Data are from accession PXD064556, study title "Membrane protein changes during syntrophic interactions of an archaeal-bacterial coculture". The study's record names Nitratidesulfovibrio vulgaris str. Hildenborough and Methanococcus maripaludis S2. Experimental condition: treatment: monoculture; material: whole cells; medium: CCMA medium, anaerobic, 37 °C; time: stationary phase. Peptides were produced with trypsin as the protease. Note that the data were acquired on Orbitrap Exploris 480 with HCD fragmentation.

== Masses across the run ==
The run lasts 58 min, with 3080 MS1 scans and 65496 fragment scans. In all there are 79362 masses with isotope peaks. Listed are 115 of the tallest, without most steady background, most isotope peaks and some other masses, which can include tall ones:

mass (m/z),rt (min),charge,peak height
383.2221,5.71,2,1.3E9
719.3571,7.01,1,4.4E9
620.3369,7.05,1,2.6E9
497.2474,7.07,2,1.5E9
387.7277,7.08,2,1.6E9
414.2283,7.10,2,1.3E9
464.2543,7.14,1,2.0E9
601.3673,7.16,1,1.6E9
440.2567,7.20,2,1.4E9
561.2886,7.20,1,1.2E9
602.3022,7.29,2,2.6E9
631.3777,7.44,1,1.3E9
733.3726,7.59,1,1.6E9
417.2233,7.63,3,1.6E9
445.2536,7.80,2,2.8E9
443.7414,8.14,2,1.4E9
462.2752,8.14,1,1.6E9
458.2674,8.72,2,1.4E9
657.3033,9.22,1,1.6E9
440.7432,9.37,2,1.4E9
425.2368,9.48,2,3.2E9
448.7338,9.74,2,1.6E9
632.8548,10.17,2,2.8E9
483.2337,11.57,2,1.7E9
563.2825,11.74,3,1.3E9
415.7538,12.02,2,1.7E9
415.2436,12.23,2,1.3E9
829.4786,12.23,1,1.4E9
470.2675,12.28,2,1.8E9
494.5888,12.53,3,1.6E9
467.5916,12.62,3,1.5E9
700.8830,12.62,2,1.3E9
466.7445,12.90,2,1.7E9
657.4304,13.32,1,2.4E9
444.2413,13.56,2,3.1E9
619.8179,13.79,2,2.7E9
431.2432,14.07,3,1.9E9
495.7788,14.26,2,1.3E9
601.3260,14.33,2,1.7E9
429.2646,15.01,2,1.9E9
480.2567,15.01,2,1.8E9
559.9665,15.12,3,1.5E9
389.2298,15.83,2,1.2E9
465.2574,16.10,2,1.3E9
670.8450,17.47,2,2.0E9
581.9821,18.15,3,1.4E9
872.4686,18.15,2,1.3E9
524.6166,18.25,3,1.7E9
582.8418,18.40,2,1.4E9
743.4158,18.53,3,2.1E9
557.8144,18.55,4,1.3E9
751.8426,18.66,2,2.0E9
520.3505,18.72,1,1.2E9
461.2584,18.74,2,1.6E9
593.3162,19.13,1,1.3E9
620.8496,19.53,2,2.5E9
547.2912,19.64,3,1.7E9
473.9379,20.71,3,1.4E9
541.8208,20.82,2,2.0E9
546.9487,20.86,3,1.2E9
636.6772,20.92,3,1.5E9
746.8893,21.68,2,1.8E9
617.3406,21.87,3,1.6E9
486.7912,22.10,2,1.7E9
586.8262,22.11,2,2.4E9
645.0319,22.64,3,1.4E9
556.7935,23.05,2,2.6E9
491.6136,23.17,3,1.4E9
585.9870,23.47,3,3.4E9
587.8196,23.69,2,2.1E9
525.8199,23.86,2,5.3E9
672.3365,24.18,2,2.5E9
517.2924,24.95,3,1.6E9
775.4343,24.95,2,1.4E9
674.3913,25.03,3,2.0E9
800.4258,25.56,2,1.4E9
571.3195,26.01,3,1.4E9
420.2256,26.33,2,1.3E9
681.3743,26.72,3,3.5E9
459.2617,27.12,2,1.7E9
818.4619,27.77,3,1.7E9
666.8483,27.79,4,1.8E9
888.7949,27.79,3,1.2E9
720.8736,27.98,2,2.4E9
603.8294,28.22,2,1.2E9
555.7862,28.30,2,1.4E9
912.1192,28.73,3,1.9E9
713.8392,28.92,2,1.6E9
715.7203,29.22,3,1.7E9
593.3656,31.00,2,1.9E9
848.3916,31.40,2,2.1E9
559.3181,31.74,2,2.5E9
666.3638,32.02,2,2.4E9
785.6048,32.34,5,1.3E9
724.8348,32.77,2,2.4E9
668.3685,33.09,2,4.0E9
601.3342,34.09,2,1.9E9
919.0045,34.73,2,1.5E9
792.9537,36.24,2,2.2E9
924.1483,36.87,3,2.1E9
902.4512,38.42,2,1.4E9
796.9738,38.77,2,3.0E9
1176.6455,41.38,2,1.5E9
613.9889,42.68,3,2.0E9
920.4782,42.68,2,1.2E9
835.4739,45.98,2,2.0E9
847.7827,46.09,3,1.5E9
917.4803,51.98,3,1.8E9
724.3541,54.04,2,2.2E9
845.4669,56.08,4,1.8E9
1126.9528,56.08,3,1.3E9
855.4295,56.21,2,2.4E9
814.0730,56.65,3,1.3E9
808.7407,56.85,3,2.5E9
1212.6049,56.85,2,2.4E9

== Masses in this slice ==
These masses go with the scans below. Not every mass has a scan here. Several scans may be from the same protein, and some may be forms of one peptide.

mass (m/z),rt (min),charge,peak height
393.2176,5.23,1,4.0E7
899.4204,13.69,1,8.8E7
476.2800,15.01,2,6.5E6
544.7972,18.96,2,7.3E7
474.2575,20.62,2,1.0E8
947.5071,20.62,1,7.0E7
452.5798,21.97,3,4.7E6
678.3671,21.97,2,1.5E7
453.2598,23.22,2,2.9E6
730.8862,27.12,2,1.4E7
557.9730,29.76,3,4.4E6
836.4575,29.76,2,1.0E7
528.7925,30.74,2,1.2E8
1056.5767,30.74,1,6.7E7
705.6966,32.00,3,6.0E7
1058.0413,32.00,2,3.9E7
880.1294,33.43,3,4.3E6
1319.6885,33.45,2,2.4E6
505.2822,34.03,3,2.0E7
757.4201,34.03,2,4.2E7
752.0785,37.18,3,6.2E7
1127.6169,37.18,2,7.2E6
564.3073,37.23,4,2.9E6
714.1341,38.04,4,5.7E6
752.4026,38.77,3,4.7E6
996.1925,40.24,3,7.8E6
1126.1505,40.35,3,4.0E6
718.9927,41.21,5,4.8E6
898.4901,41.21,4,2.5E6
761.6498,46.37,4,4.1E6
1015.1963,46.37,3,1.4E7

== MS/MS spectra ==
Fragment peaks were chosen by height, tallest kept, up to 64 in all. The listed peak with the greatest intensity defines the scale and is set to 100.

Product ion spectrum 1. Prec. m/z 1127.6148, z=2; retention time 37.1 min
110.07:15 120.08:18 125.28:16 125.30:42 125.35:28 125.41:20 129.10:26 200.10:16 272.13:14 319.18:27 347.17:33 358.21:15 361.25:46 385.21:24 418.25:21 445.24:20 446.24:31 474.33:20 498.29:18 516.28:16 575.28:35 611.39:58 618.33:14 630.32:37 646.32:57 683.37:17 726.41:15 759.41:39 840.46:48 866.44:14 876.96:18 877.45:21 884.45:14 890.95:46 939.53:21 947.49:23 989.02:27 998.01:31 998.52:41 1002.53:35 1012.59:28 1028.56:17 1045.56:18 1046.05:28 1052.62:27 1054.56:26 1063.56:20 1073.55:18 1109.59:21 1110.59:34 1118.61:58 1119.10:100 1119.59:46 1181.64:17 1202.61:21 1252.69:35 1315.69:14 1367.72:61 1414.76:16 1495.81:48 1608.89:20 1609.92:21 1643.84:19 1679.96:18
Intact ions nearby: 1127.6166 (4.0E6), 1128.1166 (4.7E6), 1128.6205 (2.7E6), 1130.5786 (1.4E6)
Top candidate: AGAFVEALKDAELVNDHITLK
How sure: confident, 99%
Lower-ranked matches: n/a
Assignments: 110.07 imm H | 120.08 imm F | 129.10 y1-H2O | 200.10 b3 | 319.18 a4 | 347.17 b4 | 361.25 y3 | 418.25 a5 | 446.24 b5 | 474.33 y4 | 575.28 b6 | 611.39 y5 | 618.33 y11-NH3^2+ | 646.32 b7 | 726.41 y6 | 759.41 b8 | 840.46 y7 | 890.95 b17^2+ | 939.53 y8 | 947.49 b18^2+ | 989.02 b19-H2O^2+ | 998.01 b19^2+ | 998.52 b19^2+ 13C | 1002.53 b10 | 1045.56 b20-H2O^2+ | 1046.05 b20-NH3^2+ | 1052.62 y9 | 1054.56 b20^2+ | 1073.55 b11 | 1118.61 precursor-H2O^2+ | 1119.10 precursor-NH3^2+ | 1181.64 y10 | 1202.61 b12 | 1252.69 y11 | 1315.69 b13 | 1367.72 y12 | 1414.76 b14 | 1495.81 y13 | 1608.89 y14 | 1643.84 b16 | 1679.96 y15

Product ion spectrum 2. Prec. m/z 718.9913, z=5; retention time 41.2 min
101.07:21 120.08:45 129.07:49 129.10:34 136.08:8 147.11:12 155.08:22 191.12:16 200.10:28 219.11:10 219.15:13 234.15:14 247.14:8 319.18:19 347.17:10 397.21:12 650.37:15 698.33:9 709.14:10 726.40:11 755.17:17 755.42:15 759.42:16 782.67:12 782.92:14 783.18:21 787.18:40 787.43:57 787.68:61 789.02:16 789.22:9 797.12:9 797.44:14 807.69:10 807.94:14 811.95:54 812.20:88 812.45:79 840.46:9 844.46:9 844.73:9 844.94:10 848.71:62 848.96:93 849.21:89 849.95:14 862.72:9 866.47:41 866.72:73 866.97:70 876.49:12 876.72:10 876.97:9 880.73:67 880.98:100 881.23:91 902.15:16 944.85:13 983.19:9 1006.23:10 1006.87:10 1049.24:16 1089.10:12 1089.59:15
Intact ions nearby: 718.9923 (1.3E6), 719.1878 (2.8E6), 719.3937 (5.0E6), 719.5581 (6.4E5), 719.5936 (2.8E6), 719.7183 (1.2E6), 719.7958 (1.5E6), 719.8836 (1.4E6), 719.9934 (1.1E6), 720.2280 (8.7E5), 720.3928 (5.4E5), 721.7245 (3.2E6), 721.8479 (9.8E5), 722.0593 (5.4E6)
Relative to scan 1, the neutral mass is about 1336.71 Da heavier. The peaks in common include that scan's b3, b4 and b8.
Top candidate: AGAFVEALKDAELVNDHITLKIDENKFVIYSK
How sure: fairly confident, 90%
Lower-ranked matches: n/a
Assignments: 101.07 a2 | 120.08 imm F | 129.07 b2 | 129.10 y1-H2O | 136.08 imm Y | 147.11 y1 | 200.10 b3 | 234.15 y2 | 319.18 a4 | 347.17 b4 | 397.21 y3 | 726.40 y18^3+ | 759.42 b8 | 797.12 y20^3+ | 902.15 y23^3+ | 944.85 y24^3+ | 1006.23 y26^3+ | 1049.24 y27^3+ | 1089.10 y18^2+

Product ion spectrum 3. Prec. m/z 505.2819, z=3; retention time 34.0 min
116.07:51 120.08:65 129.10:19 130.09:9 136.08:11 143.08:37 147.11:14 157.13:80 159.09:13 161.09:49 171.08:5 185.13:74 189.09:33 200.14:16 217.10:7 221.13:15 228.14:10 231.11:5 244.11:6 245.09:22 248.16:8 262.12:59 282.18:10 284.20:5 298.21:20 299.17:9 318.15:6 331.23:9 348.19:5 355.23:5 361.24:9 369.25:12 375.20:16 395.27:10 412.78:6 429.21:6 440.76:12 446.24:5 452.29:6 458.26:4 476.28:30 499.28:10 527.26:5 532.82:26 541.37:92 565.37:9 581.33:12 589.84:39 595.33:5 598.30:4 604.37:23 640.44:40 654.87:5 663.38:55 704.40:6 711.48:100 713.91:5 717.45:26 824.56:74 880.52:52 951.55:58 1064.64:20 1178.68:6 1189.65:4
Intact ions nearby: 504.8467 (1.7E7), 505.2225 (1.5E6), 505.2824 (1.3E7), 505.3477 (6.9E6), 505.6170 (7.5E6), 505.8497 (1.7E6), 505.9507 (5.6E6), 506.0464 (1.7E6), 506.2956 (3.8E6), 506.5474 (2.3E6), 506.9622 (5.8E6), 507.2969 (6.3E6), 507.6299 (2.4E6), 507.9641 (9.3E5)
Top candidate: STFNLAYLKDLTK
How sure: confident, 99%
Lower-ranked matches: n/a
Assignments: 116.07 y2-NH3^2+ | 120.08 imm F | 129.10 y1-H2O | 130.09 y1-NH3 | 136.08 imm Y | 147.11 y1 | 157.13 int(LA-CO) | 161.09 a2 | 171.08 b2-H2O | 185.13 int(LA) | 189.09 b2 | 200.14 int(NL-CO) | 228.14 int(NL) | 248.16 y2 | 262.12 int(FN) | 299.17 int(NLA) | 318.15 b3-H2O | 348.19 int(LAY) | 361.24 y3 | 375.20 int(FNL) | 440.76 y7^2+ | 446.24 int(FNLA) | 476.28 y4 | 499.28 precursor-H2O^3+ | 532.82 y9^2+ | 581.33 y10-NH3^2+ | 589.84 y10^2+ | 604.37 y5 | 654.87 y11-NH3^2+ | 663.38 y11^2+ | 713.91 y12^2+ | 717.45 y6 | 880.52 y7 | 951.55 y8 | 1064.64 y9 | 1178.68 y10

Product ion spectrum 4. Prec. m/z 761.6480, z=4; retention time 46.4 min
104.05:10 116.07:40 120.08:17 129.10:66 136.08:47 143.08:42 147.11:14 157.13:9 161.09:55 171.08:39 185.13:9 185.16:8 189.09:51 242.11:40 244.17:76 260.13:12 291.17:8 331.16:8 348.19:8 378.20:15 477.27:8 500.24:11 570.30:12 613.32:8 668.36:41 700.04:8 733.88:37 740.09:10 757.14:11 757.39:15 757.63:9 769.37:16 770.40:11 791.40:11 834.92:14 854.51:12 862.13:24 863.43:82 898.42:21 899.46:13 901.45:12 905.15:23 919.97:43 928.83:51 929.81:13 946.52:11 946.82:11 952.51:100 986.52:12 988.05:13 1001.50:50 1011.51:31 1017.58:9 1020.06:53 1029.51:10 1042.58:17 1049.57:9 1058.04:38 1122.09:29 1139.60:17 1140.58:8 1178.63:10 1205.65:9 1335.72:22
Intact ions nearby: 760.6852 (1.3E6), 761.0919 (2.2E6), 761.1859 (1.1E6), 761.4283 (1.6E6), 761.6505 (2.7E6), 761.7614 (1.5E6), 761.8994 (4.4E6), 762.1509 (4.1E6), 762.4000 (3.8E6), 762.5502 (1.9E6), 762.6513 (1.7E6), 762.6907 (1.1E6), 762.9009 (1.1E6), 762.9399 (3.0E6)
Top candidate: STAAEDLLKIYLGSDMPVKIEYEVSGSK
How sure: confident, 99%
Lower-ranked matches: n/a
Assignments: 104.05 imm M | 129.10 y1-H2O | 136.08 imm Y | 143.08 int(AA) | 147.11 y1 | 161.09 a2 | 171.08 b2-H2O | 189.09 b2 | 242.11 b3-H2O | 260.13 b3 | 291.17 y3 | 331.16 b4 | 378.20 y4 | 477.27 y5 | 570.30 y10^2+ | 668.36 y12^2+ | 733.88 y13^2+ | 757.14 precursor-H2O^4+ | 757.39 precursor-NH3^4+ | 769.37 y7 | 791.40 y14^2+ | 834.92 y15^2+ | 862.13 y23^3+ | 863.43 y16^2+ | 898.42 y8 | 905.15 y24^3+ | 919.97 y17^2+ | 928.83 y25^3+ | 952.51 y26^3+ | 1001.50 y18^2+ | 1011.51 y9 | 1042.58 b10 | 1058.04 y19^2+ | 1122.09 y20^2+ | 1139.60 y10 | 1178.63 y21^2+ | 1205.65 b11 | 1335.72 y12

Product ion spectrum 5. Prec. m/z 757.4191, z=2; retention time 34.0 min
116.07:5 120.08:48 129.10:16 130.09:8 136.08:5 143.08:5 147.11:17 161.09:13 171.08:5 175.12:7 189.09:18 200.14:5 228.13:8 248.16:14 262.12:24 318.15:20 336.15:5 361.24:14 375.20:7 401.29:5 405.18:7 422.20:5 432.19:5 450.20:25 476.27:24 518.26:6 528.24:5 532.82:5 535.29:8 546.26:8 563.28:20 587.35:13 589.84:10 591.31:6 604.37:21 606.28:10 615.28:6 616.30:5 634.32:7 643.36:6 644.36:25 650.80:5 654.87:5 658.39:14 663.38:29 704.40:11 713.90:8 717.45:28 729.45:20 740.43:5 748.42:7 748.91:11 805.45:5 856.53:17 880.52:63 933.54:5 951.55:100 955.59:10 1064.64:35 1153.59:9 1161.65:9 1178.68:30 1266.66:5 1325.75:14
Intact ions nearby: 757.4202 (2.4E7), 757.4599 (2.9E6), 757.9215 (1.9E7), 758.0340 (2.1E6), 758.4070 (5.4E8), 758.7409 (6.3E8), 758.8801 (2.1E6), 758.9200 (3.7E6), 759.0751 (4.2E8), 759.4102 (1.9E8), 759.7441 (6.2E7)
Same neutral mass as scan 3, in a different charge state and at about the same time. Recurring here: scan 3's y7, y8, y9, y9^2+, y10, y10^2+, y11^2+ and y12^2+.
Top candidate: STFNLAYLKDLTK
How sure: confident, 99%
Lower-ranked matches: n/a
Assignments: 120.08 imm F | 129.10 y1-H2O | 130.09 y1-NH3 | 136.08 imm Y | 147.11 y1 | 161.09 a2 | 171.08 b2-H2O | 189.09 b2 | 200.14 int(NL-CO) | 228.13 int(NL) | 248.16 y2 | 262.12 int(FN) | 318.15 b3-H2O | 336.15 b3 | 361.24 y3 | 375.20 int(FNL) | 422.20 a4 | 432.19 b4-H2O | 450.20 b4 | 476.27 y4 | 532.82 y9^2+ | 535.29 a5 | 546.26 b5-NH3 | 563.28 b5 | 589.84 y10^2+ | 604.37 y5 | 634.32 b6 | 654.87 y11-NH3^2+ | 663.38 y11^2+ | 713.90 y12^2+ | 717.45 y6 | 748.42 precursor-H2O^2+ | 748.91 precursor-NH3^2+ | 880.52 y7 | 933.54 y8-H2O | 951.55 y8 | 1064.64 y9 | 1153.59 b10 | 1161.65 y10-NH3 | 1178.68 y10 | 1325.75 y11
Looks chimeric with: TQEKEVGDGTTTAVVVAGELLR (3+), giving 175.12 y1 | 401.29 y3 | 587.35 y5 | 658.39 y6 | 856.53 y8 | 955.59 y9

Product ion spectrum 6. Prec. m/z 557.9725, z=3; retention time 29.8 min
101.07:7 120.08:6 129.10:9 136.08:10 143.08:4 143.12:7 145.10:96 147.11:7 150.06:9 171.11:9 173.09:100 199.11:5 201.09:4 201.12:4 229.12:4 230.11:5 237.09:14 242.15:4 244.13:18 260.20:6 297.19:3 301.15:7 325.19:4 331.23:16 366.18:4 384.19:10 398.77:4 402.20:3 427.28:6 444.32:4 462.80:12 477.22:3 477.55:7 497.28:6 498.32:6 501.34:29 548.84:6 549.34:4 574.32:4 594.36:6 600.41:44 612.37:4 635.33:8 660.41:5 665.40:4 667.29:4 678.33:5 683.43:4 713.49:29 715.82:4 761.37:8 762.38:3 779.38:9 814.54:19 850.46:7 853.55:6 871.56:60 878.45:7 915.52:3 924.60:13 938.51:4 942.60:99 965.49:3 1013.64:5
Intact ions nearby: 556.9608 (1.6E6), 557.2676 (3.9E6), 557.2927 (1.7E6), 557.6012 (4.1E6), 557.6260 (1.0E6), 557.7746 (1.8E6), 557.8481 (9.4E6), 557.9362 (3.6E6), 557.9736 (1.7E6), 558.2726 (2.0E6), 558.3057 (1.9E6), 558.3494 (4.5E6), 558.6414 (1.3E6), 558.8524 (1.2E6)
Top candidate: KFSIALYDVSSSNLK
How sure: fairly confident, 90%
Lower-ranked matches: n/a
Assignments: 120.08 imm F | 129.10 y1-H2O | 136.08 imm Y | 147.11 y1 | 260.20 y2 | 635.33 y6 | 660.41 b6 | 938.51 b8

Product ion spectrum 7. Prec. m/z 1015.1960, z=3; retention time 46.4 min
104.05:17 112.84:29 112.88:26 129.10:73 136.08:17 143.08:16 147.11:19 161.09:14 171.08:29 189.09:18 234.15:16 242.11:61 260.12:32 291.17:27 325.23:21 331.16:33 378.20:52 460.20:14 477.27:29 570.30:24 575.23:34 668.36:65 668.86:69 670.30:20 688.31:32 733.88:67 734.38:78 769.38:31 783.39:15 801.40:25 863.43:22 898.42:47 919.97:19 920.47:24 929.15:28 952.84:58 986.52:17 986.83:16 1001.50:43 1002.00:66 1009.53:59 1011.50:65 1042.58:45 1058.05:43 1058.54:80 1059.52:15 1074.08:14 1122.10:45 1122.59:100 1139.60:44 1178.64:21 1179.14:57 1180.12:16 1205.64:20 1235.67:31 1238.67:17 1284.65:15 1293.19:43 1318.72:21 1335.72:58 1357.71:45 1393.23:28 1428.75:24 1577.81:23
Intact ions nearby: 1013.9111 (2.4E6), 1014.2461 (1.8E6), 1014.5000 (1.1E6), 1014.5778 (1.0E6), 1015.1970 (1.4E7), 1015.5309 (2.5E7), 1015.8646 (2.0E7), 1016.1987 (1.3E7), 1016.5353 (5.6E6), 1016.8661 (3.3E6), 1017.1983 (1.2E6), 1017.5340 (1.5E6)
The same neutral mass as scan 4, at another charge and at about the same time. Recurring here: that scan's y12, y12^2+, y13^2+, y16^2+, y17^2+, y18^2+, y19^2+ and y21^2+.
Top candidate: STAAEDLLKIYLGSDMPVKIEYEVSGSK
How sure: confident, 99%
Lower-ranked matches: n/a
Assignments: 104.05 imm M | 129.10 y1-H2O | 136.08 imm Y | 143.08 int(AA) | 147.11 y1 | 161.09 a2 | 171.08 b2-H2O | 189.09 b2 | 234.15 y2 | 242.11 b3-H2O | 260.12 b3 | 291.17 y3 | 325.23 int(PVK) | 331.16 b4 | 378.20 y4 | 460.20 b5 | 477.27 y5 | 570.30 y10^2+ | 575.23 b6 | 668.36 y12^2+ | 668.86 y12^2+ 13C | 670.30 b7-H2O | 688.31 b7 | 733.88 y13^2+ | 734.38 y13^2+ 13C | 769.38 y7 | 783.39 b8-H2O | 801.40 b8 | 863.43 y16^2+ | 898.42 y8 | 919.97 y17^2+ | 920.47 y17^2+ 13C | 1001.50 y18^2+ | 1002.00 y18^2+ 13C | 1009.53 precursor-NH3^3+ | 1011.50 y9 | 1042.58 b10 | 1058.05 y19^2+ | 1139.60 y10 | 1178.64 y21^2+ | 1179.14 y21^2+ 13C | 1205.64 b11 | 1238.67 y11 | 1335.72 y12 | 1577.81 b15

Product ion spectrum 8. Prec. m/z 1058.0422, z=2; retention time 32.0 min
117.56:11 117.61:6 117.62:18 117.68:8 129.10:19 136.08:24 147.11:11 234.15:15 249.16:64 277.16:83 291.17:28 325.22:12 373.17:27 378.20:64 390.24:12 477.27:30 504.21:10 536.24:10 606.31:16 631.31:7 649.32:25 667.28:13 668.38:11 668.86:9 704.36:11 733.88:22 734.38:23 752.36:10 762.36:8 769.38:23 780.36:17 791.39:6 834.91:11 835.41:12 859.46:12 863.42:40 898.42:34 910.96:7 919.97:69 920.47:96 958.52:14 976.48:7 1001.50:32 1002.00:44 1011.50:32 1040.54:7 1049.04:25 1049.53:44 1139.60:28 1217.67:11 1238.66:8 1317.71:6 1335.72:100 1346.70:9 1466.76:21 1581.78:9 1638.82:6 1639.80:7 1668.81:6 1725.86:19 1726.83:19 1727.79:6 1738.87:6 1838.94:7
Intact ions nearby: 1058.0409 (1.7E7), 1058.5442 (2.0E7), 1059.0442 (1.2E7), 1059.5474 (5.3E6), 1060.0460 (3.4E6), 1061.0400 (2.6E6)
Against scan 4, this peptide measures about 928.49 Da lighter. The peaks in common include that scan's y10, y12, y13^2+, y14^2+, y15^2+, y16^2+, y17^2+ and y18^2+. Shifted by that mass: that scan's b11 to 277.16 (b2 here).
Top candidate: IYLGSDMPVKIEYEVSGSK
How sure: confident, 99%
Lower-ranked matches: n/a
Assignments: 129.10 y1-H2O | 136.08 imm Y | 147.11 y1 | 234.15 y2 | 249.16 a2 | 277.16 b2 | 291.17 y3 | 325.22 int(PVK) | 373.17 int(LGSD) | 378.20 y4 | 390.24 b3 | 477.27 y5 | 606.31 y6 | 631.31 b6-H2O | 649.32 b6 | 733.88 y13^2+ | 734.38 y13^2+ 13C | 752.36 a7 | 769.38 y7 | 780.36 b7 | 791.39 y14^2+ | 834.91 y15^2+ | 835.41 y15^2+ 13C | 863.42 y16^2+ | 898.42 y8 | 910.96 y17-H2O^2+ | 919.97 y17^2+ | 920.47 y17^2+ 13C | 976.48 b9 | 1001.50 y18^2+ | 1002.00 y18^2+ 13C | 1011.50 y9 | 1049.04 precursor-H2O^2+ | 1049.53 precursor-NH3^2+ | 1139.60 y10 | 1217.67 b11 | 1238.66 y11 | 1317.71 y12-H2O | 1335.72 y12 | 1346.70 b12 | 1466.76 y13 | 1581.78 y14 | 1638.82 b14 | 1668.81 y15 | 1725.86 y16 | 1838.94 y17

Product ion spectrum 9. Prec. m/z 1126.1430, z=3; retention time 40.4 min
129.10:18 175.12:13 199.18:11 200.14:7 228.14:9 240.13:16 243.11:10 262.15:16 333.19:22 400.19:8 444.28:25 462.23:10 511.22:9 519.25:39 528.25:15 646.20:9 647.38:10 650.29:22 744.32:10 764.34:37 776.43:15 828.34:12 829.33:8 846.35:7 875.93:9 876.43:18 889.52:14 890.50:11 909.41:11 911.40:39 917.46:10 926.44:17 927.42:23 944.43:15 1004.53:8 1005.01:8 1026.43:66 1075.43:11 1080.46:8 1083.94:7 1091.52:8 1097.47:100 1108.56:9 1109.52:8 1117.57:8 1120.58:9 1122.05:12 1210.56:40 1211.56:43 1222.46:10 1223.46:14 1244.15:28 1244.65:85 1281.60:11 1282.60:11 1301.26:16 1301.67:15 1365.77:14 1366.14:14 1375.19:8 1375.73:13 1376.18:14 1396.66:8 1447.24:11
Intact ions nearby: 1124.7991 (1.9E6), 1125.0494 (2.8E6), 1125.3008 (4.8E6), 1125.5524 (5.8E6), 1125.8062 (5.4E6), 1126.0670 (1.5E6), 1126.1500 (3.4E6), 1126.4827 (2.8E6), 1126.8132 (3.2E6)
Top candidate: GDLNQSETVFDN(deam)SIDDDDNALADFNMGEASR
How sure: tentative, 55%
Lower-ranked matches: GDLNQSETVFDNSIDDDDN(deam)ALADFNMGEASR - doubtful, 30%
Assignments (best match): 175.12 y1 | 200.14 int(LN-CO) | 228.14 int(LN) | 243.11 int(NQ) | 262.15 y2 | 333.19 y3 | 400.19 b4 | 462.23 y4 | 511.22 b5-NH3 | 519.25 y5 | 528.25 b5 | 650.29 y6 | 744.32 b7 | 764.34 y7 | 828.34 b8-NH3 | 911.40 y8 | 926.44 b9-H2O | 927.42 b9-NH3 | 944.43 b9 | 1026.43 y9 | 1080.46 y10-NH3 | 1091.52 b10 | 1097.47 y10 | 1210.56 y11 | 1211.56 y11 13C | 1281.60 y12 | 1282.60 y12 13C

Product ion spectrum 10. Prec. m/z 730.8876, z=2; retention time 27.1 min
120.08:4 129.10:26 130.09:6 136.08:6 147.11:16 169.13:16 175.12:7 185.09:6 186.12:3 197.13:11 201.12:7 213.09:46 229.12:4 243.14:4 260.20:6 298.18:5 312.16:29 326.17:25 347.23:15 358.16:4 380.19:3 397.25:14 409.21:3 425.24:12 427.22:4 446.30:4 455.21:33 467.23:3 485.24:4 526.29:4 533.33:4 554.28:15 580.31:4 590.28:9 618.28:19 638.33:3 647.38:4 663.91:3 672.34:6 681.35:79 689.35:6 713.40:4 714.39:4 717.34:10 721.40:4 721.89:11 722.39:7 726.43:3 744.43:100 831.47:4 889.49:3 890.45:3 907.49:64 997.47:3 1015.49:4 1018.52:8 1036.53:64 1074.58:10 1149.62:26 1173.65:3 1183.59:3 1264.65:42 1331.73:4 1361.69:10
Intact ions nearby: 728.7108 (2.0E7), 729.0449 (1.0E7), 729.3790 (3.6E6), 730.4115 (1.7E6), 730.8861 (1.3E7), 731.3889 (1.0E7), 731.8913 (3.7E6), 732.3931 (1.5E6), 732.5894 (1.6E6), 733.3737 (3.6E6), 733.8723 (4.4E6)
Top candidate: VPDIEYPNSVSIK
How sure: confident, 99%
Lower-ranked matches: n/a
Assignments: 129.10 y1-H2O | 130.09 y1-NH3 | 136.08 imm Y | 147.11 y1 | 169.13 a2 | 185.09 int(PD-CO) | 197.13 b2 | 201.12 int(SI) | 213.09 int(PD) | 229.12 int(DI) | 243.14 int(IE) | 260.20 y2 | 312.16 b3 | 326.17 int(PDI) | 347.23 y3 | 358.16 int(DIE) | 397.25 a4 | 425.24 b4 | 446.30 y4 | 455.21 int(PDIE) | 485.24 int(PNSVS) | 526.29 a5 | 533.33 y5 | 554.28 b5 | 618.28 int(PDIEY) | 647.38 y6 | 681.35 y12^2+ | 689.35 a6 | 717.34 b6 | 744.43 y7 | 907.49 y8 | 997.47 b9-H2O | 1018.52 y9-H2O | 1036.53 y9 | 1149.62 y10 | 1264.65 y11 | 1361.69 y12

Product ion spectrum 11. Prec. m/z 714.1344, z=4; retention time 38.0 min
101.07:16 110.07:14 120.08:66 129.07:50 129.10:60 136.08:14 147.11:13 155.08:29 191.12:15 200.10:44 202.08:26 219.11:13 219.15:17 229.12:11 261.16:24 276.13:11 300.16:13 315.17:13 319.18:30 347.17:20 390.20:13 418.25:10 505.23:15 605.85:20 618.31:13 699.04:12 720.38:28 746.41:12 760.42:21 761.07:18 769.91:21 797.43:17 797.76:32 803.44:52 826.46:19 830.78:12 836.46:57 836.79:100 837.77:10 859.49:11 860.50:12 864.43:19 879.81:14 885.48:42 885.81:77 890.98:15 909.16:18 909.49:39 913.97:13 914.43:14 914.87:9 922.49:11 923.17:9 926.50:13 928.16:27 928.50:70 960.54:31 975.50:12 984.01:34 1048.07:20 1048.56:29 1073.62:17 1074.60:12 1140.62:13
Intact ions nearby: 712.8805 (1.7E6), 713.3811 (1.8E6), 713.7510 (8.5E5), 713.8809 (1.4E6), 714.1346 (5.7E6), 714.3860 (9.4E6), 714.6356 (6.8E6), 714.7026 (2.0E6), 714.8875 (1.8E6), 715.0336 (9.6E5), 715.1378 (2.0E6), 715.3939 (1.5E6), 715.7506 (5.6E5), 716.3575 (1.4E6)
Relative to scan 1, the neutral mass is about 599.29 Da heavier. The peaks in common include that scan's b3 and b4. Shifted by that mass: that scan's y3 to 960.54 (y8 here), y4 to 1073.62 (y9 here).
Top candidate: AGAFVEALKDAELVNDHITLKIDENK
How sure: confident, 99%
Lower-ranked matches: n/a
Assignments: 101.07 a2 | 110.07 imm H | 120.08 imm F | 129.07 b2 | 129.10 y1-H2O | 147.11 y1 | 191.12 int(AF-CO) | 200.10 b3 | 219.11 int(AF) | 229.12 int(VE) | 261.16 y2 | 276.13 int(GAF) | 300.16 int(VEA) | 315.17 int(KDA) | 319.18 a4 | 347.17 b4 | 390.20 y3 | 505.23 y4 | 605.85 y10^2+ | 618.31 y5 | 699.04 y18^3+ | 720.38 y12^2+ | 746.41 y6 | 760.42 y20^3+ | 769.91 y13^2+ | 803.44 y21^3+ | 826.46 y14^2+ | 836.46 y22^3+ | 859.49 y7 | 860.50 y7 13C | 885.48 y23^3+ | 885.81 y23^3+ 13C | 890.98 y15^2+ | 909.16 y24^3+ | 909.49 y24^3+ 13C | 926.50 y16^2+ | 928.16 y25^3+ | 928.50 y25^3+ 13C | 960.54 y8 | 975.50 y17-NH3^2+ | 984.01 y17^2+ | 1048.07 y18^2+ | 1048.56 y18^2+ 13C | 1073.62 y9

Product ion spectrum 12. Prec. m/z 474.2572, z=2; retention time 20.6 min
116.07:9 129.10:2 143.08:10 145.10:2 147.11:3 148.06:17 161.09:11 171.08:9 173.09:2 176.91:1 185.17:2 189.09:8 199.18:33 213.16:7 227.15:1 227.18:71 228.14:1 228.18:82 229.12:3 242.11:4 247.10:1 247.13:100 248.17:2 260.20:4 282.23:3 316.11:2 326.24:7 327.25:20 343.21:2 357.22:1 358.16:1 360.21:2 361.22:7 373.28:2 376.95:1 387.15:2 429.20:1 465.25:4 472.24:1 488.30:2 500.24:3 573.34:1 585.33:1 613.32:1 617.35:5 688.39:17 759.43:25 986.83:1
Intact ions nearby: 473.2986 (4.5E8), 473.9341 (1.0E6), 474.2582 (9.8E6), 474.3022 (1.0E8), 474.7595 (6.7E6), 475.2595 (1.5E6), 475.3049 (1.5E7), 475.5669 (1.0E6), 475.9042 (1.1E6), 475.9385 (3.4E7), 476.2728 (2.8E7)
Top candidate: STAAEDLLK
How sure: confident, 99%
Lower-ranked matches: n/a
Assignments: 129.10 y1-H2O | 147.11 y1 | 161.09 a2 | 171.08 b2-H2O | 189.09 b2 | 242.11 b3-H2O | 260.20 y2 | 373.28 y3 | 465.25 precursor-H2O^2+ | 488.30 y4 | 617.35 y5 | 688.39 y6 | 759.43 y7

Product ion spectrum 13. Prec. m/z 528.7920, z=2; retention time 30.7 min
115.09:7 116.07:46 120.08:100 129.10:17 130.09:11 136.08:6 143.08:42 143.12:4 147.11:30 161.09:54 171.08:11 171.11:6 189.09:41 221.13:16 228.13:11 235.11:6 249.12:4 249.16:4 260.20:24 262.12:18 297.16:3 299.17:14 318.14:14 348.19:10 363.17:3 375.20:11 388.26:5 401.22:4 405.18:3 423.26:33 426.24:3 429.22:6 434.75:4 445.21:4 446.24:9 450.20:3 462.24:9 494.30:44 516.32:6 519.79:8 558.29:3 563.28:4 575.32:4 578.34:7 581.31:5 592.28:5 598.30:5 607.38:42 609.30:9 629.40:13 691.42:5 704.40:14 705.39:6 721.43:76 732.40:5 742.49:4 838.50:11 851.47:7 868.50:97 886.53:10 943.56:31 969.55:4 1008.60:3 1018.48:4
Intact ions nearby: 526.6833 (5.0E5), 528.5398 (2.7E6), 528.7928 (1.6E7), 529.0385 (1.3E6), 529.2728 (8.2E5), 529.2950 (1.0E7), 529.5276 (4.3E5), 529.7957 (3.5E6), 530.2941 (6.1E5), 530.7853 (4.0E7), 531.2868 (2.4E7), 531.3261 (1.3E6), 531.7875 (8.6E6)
Against scan 5, this peptide measures about 457.25 Da lighter. Shared peaks include that scan's b2, b4, b5 and y1. Moved by the same mass: that scan's y6 to 260.20 (y2 here), y7 to 423.26 (y3 here), y8 to 494.30 (y4 here), y9 to 607.38 (y5 here), y10 to 721.43 (y6 here).
Top candidate: STFNLAYLK
How sure: confident, 99%
Lower-ranked matches: n/a
Assignments: 120.08 imm F | 129.10 y1-H2O | 130.09 y1-NH3 | 136.08 imm Y | 147.11 y1 | 161.09 a2 | 171.08 b2-H2O | 189.09 b2 | 221.13 int(TF-CO) | 228.13 int(NL) | 235.11 int(AY) | 249.12 int(TF) | 260.20 y2 | 262.12 int(FN) | 299.17 int(NLA) | 318.14 b3-H2O | 348.19 int(LAY) | 363.17 int(TFN) | 375.20 int(FNL) | 423.26 y3 | 426.24 y7-NH3^2+ | 434.75 y7^2+ | 446.24 int(FNLA) | 450.20 b4 | 462.24 int(NLAY) | 494.30 y4 | 519.79 precursor-H2O^2+ | 563.28 b5 | 607.38 y5 | 704.40 y6-NH3 | 721.43 y6 | 851.47 y7-NH3 | 868.50 y7 | 969.55 y8

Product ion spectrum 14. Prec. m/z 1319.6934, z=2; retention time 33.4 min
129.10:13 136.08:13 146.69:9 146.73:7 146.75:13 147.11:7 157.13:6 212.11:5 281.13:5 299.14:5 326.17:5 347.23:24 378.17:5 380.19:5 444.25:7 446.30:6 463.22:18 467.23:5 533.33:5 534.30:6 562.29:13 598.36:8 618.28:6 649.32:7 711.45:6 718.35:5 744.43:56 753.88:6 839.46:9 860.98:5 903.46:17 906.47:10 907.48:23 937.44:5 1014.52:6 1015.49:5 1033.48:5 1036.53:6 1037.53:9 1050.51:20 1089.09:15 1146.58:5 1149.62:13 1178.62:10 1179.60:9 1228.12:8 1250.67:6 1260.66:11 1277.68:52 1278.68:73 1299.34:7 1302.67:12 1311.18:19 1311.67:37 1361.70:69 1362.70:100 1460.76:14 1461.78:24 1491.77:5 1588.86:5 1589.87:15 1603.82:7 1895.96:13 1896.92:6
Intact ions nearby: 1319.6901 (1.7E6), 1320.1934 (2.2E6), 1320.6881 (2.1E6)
Relative to scan 10, this peptide measures about 1177.61 Da heavier. Recurring here: that scan's y3, y4, y5, y7, y8, y9, y10 and y12.
Top candidate: ALYDVSSSNLKVPDIEYPNSVSIK
How sure: confident, 99%
Lower-ranked matches: n/a
Assignments: 129.10 y1-H2O | 136.08 imm Y | 147.11 y1 | 157.13 a2 | 212.11 int(PN) | 281.13 int(PNS-H2O) | 299.14 int(PNS) | 326.17 int(PDI) | 347.23 y3 | 378.17 int(YDV) | 446.30 y4 | 463.22 b4 | 533.33 y5 | 562.29 b5 | 618.28 int(PDIEY) | 649.32 b6 | 718.35 b7-H2O | 744.43 y7 | 907.48 y8 | 937.44 b9 | 1033.48 b10-NH3 | 1036.53 y9 | 1050.51 b10 | 1146.58 b21^2+ | 1149.62 y10 | 1178.62 b11 | 1260.66 b12-NH3 | 1277.68 b12 | 1278.68 b12 13C | 1311.18 precursor-NH3^2+ | 1361.70 y12 | 1362.70 y12 13C | 1460.76 y13 | 1461.78 y13 13C | 1588.86 y14

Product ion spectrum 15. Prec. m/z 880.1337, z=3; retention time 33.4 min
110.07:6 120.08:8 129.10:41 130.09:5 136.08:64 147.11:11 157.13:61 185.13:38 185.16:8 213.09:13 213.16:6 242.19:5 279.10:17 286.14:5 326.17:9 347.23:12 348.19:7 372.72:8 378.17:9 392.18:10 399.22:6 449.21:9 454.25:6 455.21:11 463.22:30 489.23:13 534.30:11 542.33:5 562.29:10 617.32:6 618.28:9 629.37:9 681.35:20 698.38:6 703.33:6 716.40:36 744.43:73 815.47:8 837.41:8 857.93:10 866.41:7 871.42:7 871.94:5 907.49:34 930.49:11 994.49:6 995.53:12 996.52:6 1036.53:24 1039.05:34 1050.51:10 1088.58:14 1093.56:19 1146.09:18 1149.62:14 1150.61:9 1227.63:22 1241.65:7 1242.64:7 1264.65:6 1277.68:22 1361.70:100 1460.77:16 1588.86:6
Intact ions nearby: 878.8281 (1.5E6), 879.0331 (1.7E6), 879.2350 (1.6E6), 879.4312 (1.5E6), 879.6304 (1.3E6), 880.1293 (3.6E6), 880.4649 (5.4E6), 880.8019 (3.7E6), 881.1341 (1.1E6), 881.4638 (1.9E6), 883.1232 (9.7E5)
The same neutral mass as scan 14, in a different charge state and at about the same time. The peaks in common include scan 14's y3, y7, y8, y9, y10, y12, y13 and y14.
Top candidate: ALYDVSSSNLKVPDIEYPNSVSIK
How sure: confident, 99%
Lower-ranked matches: n/a
Assignments: 129.10 y1-H2O | 130.09 y1-NH3 | 136.08 imm Y | 147.11 y1 | 157.13 a2 | 185.13 b2 | 213.09 int(PD) | 242.19 y2-H2O | 279.10 int(YD) | 326.17 int(PDI) | 347.23 y3 | 348.19 b3 | 372.72 y7^2+ | 378.17 int(YDV) | 392.18 int(LYD) | 454.25 y8^2+ | 455.21 int(PDIE) | 463.22 b4 | 534.30 a5 | 562.29 b5 | 618.28 int(PDIEY) | 629.37 y6-H2O | 681.35 y12^2+ | 744.43 y7 | 857.93 b16-NH3^2+ | 907.49 y8 | 995.53 y18^2+ | 1036.53 y9 | 1039.05 y19^2+ | 1050.51 b10 | 1088.58 y20^2+ | 1146.09 y21^2+ | 1149.62 y10 | 1227.63 y22^2+ | 1264.65 y11 | 1277.68 b12 | 1361.70 y12 | 1460.77 y13 | 1588.86 y14

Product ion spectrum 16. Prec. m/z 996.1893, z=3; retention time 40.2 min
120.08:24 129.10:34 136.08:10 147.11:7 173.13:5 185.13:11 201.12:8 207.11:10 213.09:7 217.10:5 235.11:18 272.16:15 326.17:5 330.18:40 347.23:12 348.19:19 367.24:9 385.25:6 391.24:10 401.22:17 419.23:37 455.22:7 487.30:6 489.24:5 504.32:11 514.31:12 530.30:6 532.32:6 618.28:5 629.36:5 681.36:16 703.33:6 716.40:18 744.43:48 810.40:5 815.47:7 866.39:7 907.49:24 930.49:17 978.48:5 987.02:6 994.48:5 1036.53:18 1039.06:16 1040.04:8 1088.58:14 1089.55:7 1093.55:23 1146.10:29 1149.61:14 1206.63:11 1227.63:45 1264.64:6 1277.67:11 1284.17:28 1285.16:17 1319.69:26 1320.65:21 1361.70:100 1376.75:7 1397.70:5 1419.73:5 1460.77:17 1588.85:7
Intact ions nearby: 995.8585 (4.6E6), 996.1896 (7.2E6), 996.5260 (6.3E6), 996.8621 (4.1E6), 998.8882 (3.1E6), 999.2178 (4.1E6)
Top candidate: FSIALYDVSSSNLKVPDIEYPNSVSIK picked at isotope +1
How sure: confident, 99%
Lower-ranked matches: n/a
Assignments: 120.08 imm F | 129.10 y1-H2O | 136.08 imm Y | 147.11 y1 | 173.13 int(SI-CO) | 185.13 int(IA) | 201.12 int(SI) | 207.11 a2 | 213.09 int(PD) | 217.10 b2-H2O | 235.11 b2 | 272.16 int(SIA) | 326.17 int(PDI) | 330.18 b3-H2O | 347.23 y3 | 348.19 b3 | 391.24 a4 | 401.22 b4-H2O | 419.23 b4 | 455.22 int(PDIE) | 504.32 a5 | 514.31 b5-H2O | 532.32 b5 | 618.28 int(PDIEY) | 629.36 y6-H2O | 681.36 y12^2+ | 744.43 y7 | 810.40 b7 | 907.49 y8 | 987.02 y18-NH3^2+ | 1036.53 y9 | 1039.06 y19^2+ | 1040.04 b19^2+ | 1088.58 y20^2+ | 1146.10 y21^2+ | 1149.61 y10 | 1227.63 y22^2+ | 1264.64 y11 | 1284.17 y23^2+ | 1319.69 y24^2+ | 1361.70 y12 | 1397.70 b13 | 1460.77 y13 | 1588.85 y14

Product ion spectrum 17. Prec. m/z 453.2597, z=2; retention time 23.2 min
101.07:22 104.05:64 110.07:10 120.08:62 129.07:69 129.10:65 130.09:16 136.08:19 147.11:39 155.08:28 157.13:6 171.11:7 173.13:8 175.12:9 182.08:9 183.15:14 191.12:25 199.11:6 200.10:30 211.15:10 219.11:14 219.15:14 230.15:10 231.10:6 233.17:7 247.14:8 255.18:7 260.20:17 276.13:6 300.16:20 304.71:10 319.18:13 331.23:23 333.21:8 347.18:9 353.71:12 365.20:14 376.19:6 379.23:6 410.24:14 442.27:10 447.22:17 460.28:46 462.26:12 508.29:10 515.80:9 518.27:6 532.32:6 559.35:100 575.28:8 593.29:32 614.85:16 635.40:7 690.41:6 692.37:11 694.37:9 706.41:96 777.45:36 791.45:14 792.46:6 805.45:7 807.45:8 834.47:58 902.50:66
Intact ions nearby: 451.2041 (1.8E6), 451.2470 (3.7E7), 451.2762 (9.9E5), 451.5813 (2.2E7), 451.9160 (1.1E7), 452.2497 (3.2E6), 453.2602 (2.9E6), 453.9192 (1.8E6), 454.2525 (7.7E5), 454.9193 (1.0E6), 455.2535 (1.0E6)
Against scan 11, the neutral mass is about 1948.00 Da lighter. Recurring here: scan 11's b2, b3 and y1.
Top candidate: AGAFVEALK
How sure: confident, 99%
Lower-ranked matches: n/a
Assignments: 101.07 a2 | 120.08 imm F | 129.07 b2 | 129.10 y1-H2O | 130.09 y1-NH3 | 147.11 y1 | 191.12 int(AF-CO) | 200.10 b3 | 219.11 int(AF) | 219.15 int(FV-CO) | 247.14 int(FV) | 260.20 y2 | 276.13 int(GAF) | 300.16 int(VEA) | 331.23 y3 | 353.71 y6^2+ | 376.19 int(FVE) | 442.27 y4-H2O | 447.22 int(AFVE) | 460.28 y4 | 559.35 y5 | 575.28 b6 | 706.41 y6 | 777.45 y7 | 834.47 y8

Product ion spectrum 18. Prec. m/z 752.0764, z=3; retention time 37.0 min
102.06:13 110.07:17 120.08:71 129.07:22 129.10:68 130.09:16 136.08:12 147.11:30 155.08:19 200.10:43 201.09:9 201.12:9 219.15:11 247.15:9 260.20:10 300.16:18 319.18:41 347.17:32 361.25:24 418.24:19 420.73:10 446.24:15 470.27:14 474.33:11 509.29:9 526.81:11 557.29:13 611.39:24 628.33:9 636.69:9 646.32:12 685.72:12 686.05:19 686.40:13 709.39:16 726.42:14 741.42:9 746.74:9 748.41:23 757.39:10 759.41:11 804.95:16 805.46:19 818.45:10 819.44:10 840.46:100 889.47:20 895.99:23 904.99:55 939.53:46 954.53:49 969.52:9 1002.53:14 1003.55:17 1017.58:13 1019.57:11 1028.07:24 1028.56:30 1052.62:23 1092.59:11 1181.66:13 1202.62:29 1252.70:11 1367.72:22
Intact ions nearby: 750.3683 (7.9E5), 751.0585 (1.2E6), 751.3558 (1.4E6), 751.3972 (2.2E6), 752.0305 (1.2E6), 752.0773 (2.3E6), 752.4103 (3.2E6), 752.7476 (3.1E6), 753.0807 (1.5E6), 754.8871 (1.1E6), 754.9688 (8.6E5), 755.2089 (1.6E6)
Same neutral mass as scan 1, in a different charge state and at about the same time. The peaks in common include that scan's y5, y6, y7, y8, y9, y10, y11 and y12.
Top candidate: AGAFVEALKDAELVNDHITLK
How sure: confident, 99%
Lower-ranked matches: n/a
Assignments: 102.06 imm E | 110.07 imm H | 120.08 imm F | 129.07 b2 | 129.10 y1-H2O | 130.09 y1-NH3 | 147.11 y1 | 200.10 b3 | 201.09 int(EA) | 219.15 int(FV-CO) | 247.15 int(FV) | 260.20 y2 | 300.16 int(VEA) | 319.18 a4 | 347.17 b4 | 361.25 y3 | 418.24 a5 | 420.73 y7^2+ | 446.24 b5 | 470.27 y8^2+ | 474.33 y4 | 526.81 y9^2+ | 611.39 y5 | 646.32 b7 | 685.72 y18^3+ | 686.05 y18^3+ 13C | 709.39 y6-NH3 | 726.42 y6 | 748.41 y13^2+ | 759.41 b8 | 804.95 y14^2+ | 805.46 y14^2+ 13C | 840.46 y7 | 895.99 y16-H2O^2+ | 904.99 y16^2+ | 939.53 y8 | 954.53 y17^2+ | 1002.53 b10 | 1028.07 y18^2+ | 1052.62 y9 | 1181.66 y10 | 1202.62 b12 | 1252.70 y11 | 1367.72 y12

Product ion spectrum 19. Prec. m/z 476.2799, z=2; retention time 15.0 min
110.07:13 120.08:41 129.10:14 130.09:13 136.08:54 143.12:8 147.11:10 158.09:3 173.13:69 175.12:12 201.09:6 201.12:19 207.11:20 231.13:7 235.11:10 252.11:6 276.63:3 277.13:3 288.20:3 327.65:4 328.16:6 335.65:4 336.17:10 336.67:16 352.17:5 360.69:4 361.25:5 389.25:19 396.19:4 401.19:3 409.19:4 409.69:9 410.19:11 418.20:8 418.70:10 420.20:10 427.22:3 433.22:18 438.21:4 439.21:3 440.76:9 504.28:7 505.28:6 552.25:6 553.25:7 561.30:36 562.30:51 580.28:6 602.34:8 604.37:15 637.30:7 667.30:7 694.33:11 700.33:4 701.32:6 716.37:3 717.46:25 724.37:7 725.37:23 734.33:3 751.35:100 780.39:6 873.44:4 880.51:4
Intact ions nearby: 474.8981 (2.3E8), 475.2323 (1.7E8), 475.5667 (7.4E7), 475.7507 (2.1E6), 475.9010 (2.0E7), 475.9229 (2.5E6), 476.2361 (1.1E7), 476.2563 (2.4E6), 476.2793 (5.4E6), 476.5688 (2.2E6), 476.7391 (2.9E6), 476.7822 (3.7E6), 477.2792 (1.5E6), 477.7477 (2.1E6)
Compared with scan 5, the neutral mass is about 562.28 Da lighter. The peaks in common include that scan's y1, y3, y5, y6 and y7.
Top candidate: AYLKDLTK
How sure: leaning, 75%
Lower-ranked matches: n/a
Assignments: 129.10 y1-H2O | 130.09 y1-NH3 | 136.08 imm Y | 147.11 y1 | 207.11 a2 | 235.11 b2 | 361.25 y3 | 440.76 y7^2+ | 604.37 y5 | 717.46 y6 | 880.51 y7

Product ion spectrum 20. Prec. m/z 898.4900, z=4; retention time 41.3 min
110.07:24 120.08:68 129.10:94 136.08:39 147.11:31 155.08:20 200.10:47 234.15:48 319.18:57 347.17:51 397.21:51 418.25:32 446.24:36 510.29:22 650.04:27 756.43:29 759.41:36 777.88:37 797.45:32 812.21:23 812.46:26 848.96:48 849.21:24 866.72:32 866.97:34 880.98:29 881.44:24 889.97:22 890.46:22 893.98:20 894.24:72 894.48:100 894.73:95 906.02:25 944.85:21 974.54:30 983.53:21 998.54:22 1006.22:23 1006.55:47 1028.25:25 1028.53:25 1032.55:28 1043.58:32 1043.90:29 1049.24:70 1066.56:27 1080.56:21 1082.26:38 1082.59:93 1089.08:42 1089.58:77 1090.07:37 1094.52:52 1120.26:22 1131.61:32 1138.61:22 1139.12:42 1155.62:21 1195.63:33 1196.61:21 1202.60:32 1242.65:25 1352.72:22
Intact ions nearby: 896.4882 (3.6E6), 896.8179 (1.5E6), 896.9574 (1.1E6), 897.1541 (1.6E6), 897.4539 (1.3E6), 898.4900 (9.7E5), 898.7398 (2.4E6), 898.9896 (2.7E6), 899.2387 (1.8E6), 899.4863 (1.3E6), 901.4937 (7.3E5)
The same neutral mass as scan 2, at another charge and at about the same time. Recurring here: scan 2's b8, y1, y2, y3, y18^2+, y24^3+, y26^3+ and y27^3+.
Top candidate: AGAFVEALKDAELVNDHITLKIDENKFVIYSK
How sure: confident, 99%
Lower-ranked matches: n/a
Assignments: 110.07 imm H | 120.08 imm F | 129.10 y1-H2O | 136.08 imm Y | 147.11 y1 | 200.10 b3 | 234.15 y2 | 319.18 a4 | 347.17 b4 | 397.21 y3 | 418.25 a5 | 446.24 b5 | 510.29 y4 | 650.04 y16^3+ | 756.43 y6 | 759.41 b8 | 893.98 precursor-H2O^4+ | 894.24 precursor-NH3^4+ | 894.48 precursor-NH3^4+ 13C | 894.73 precursor-NH3^4+ 13C2 | 906.02 y15^2+ | 944.85 y24^3+ | 974.54 y16^2+ | 1006.22 y26^3+ | 1006.55 y26^3+ 13C | 1049.24 y27^3+ | 1080.56 y18-NH3^2+ | 1082.26 y28^3+ | 1082.59 y28^3+ 13C | 1089.08 y18^2+ | 1089.58 y18^2+ 13C | 1138.61 y19^2+ | 1202.60 b12 | 1242.65 y10 | 1352.72 y23^2+

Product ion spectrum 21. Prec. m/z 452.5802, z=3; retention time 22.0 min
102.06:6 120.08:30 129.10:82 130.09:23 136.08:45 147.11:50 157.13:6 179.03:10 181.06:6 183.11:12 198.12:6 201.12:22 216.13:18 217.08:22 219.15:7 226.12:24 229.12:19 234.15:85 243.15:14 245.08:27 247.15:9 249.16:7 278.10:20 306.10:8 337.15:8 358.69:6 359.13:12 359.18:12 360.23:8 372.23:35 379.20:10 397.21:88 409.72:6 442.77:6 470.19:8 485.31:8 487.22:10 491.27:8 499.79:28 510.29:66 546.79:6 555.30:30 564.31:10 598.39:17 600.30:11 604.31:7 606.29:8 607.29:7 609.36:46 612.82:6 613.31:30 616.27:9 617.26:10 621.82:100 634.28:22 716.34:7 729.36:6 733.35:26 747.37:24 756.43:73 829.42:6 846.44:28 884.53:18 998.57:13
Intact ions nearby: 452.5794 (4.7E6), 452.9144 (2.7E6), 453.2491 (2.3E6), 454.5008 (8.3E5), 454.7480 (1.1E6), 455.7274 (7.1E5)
Relative to scan 2, the neutral mass is about 2235.20 Da lighter. The peaks in common include that scan's y1, y2 and y3.
Top candidate: IDENKFVIYSK
How sure: confident, 99%
Lower-ranked matches: n/a
Assignments: 102.06 imm E | 120.08 imm F | 129.10 y1-H2O | 130.09 y1-NH3 | 136.08 imm Y | 147.11 y1 | 201.12 a2 | 216.13 y2-H2O | 217.08 int(DE-CO) | 219.15 int(FV-CO) | 229.12 b2 | 234.15 y2 | 243.15 int(NK) | 245.08 int(DE) | 247.15 int(FV) | 360.23 int(FVI) | 379.20 y3-H2O | 397.21 y3 | 442.77 y7^2+ | 487.22 int(DENK) | 491.27 y8-NH3^2+ | 499.79 y8^2+ | 510.29 y4 | 555.30 y9-H2O^2+ | 564.31 y9^2+ | 600.30 b5 | 609.36 y5 | 612.82 y10-H2O^2+ | 613.31 y10-NH3^2+ | 621.82 y10^2+ | 729.36 b6-H2O | 747.37 b6 | 756.43 y6 | 829.42 b7-NH3 | 846.44 b7 | 884.53 y7 | 998.57 y8

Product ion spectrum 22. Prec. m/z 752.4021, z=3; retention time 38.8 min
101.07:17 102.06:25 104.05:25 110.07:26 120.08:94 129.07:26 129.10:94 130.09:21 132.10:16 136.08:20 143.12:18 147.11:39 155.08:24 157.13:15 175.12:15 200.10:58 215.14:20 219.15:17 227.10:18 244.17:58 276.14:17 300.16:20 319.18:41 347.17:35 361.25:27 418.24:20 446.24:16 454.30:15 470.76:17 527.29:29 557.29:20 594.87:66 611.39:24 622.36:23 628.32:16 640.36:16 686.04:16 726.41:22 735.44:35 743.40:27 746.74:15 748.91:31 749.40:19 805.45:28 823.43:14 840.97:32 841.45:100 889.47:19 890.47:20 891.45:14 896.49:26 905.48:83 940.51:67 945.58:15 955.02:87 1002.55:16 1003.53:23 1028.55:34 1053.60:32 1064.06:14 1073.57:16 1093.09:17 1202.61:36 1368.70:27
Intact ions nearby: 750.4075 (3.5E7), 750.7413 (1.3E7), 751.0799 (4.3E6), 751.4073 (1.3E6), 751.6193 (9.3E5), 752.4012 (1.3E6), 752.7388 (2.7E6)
Relative to scan 1, this peptide measures about 0.97 Da heavier. Recurring here: that scan's b3, b4, b5, b11, b12, y3, y5 and y6. Shifted by that mass, divided by the ion's charge: scan 1's b17^2+ to 891.45, y7 to 841.45, y8 to 940.51, y9 to 1053.60, y12 to 1368.70.
Top candidate: AGAFVEALKDAELVN(deam)DHITLK
How sure: confident, 99%
Lower-ranked matches: n/a
Assignments: 101.07 a2 | 102.06 imm E | 110.07 imm H | 120.08 imm F | 129.07 b2 | 129.10 y1-H2O | 130.09 y1-NH3 | 147.11 y1 | 200.10 b3 | 215.14 int(IT) | 276.14 int(GAF) | 300.16 int(VEA) | 319.18 a4 | 347.17 b4 | 361.25 y3 | 418.24 a5 | 446.24 b5 | 470.76 y8^2+ | 611.39 y5 | 686.04 y18^3+ | 726.41 y6 | 746.74 precursor-NH3^3+ | 748.91 y13^2+ | 805.45 y14^2+ | 823.43 y7-H2O | 840.97 y15^2+ | 841.45 y7 | 891.45 b17^2+ | 896.49 y16-H2O^2+ | 905.48 y16^2+ | 940.51 y8 | 955.02 y17^2+ | 1028.55 y18^2+ | 1053.60 y9 | 1064.06 y19^2+ | 1073.57 b11 | 1202.61 b12 | 1368.70 y12

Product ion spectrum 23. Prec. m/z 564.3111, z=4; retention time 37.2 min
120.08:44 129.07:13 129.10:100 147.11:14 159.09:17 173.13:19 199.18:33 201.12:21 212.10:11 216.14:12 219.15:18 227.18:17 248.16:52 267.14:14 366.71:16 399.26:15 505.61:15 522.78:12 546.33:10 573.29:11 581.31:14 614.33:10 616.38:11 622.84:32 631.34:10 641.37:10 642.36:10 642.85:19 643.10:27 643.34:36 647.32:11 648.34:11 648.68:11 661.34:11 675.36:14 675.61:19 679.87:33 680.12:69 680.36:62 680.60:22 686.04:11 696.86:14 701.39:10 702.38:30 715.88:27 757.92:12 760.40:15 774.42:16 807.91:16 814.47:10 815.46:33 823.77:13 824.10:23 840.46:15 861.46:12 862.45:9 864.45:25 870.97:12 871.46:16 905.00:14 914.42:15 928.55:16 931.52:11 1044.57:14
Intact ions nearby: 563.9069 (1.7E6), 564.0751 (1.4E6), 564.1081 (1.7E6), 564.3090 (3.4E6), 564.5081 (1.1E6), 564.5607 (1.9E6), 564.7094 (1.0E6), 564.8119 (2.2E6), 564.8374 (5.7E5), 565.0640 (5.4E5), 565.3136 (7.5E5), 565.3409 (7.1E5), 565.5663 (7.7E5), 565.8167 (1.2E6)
The same neutral mass as scan 18, in a different charge state and at about the same time. The peaks in common include scan 18's b2, y1, y7 and y16^2+.
Top candidate: AGAFVEALKDAELVNDHITLK
How sure: tentative, 60%
Lower-ranked matches: n/a
Assignments: 120.08 imm F | 129.07 b2 | 129.10 y1-H2O | 147.11 y1 | 675.36 y12-H2O^2+ | 840.46 y7 | 905.00 y16^2+

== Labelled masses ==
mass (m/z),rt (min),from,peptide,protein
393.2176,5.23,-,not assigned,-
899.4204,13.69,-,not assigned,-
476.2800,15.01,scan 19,AYLKDLTK (uncertain),"pcn, if the peptide is right"
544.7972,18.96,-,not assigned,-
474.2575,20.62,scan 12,STAAEDLLK,pcn
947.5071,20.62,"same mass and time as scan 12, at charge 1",STAAEDLLK,pcn
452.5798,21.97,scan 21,IDENKFVIYSK,pcn
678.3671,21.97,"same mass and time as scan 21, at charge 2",IDENKFVIYSK,pcn
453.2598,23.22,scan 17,AGAFVEALK,pcn
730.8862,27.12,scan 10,VPDIEYPNSVSIK,pcn
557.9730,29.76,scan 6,KFSIALYDVSSSNLK,pcn
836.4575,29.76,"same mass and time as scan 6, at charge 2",KFSIALYDVSSSNLK,pcn
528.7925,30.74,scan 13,STFNLAYLK,pcn
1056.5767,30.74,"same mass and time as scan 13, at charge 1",STFNLAYLK,pcn
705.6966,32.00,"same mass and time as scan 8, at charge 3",IYLGSDMPVKIEYEVSGSK,pcn
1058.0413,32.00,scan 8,IYLGSDMPVKIEYEVSGSK,pcn
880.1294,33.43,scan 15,ALYDVSSSNLKVPDIEYPNSVSIK,pcn
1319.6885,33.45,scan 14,ALYDVSSSNLKVPDIEYPNSVSIK,pcn
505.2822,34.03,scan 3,STFNLAYLKDLTK,pcn
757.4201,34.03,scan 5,STFNLAYLKDLTK,pcn
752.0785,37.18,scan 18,AGAFVEALKDAELVNDHITLK,pcn
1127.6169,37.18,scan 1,AGAFVEALKDAELVNDHITLK,pcn
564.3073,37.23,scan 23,AGAFVEALKDAELVNDHITLK (uncertain),"pcn, if the peptide is right"
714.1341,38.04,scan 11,AGAFVEALKDAELVNDHITLKIDENK,pcn
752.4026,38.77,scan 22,AGAFVEALKDAELVN(deam)DHITLK,pcn
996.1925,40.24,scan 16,FSIALYDVSSSNLKVPDIEYPNSVSIK picked at isotope +1,pcn
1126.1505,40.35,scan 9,GDLNQSETVFDN(deam)SIDDDDNALADFNMGEASR (uncertain),pcn
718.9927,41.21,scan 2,AGAFVEALKDAELVNDHITLKIDENKFVIYSK,pcn
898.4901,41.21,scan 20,AGAFVEALKDAELVNDHITLKIDENKFVIYSK,pcn
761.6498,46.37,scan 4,STAAEDLLKIYLGSDMPVKIEYEVSGSK,pcn
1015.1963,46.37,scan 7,STAAEDLLKIYLGSDMPVKIEYEVSGSK,pcn

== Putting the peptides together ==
- Scans 1, 2, 3, 4, 5, 6, 7, 8, 9, 10, 11, 12, 13, 14, 15, 16, 17, 18, 20, 21 and 22: 15 peptides of DNA polymerase sliding clamp (pcn, Q6LWJ8). These scans cover residues 108-239 of its 250 residues. Scans 19 and 23 may belong here too.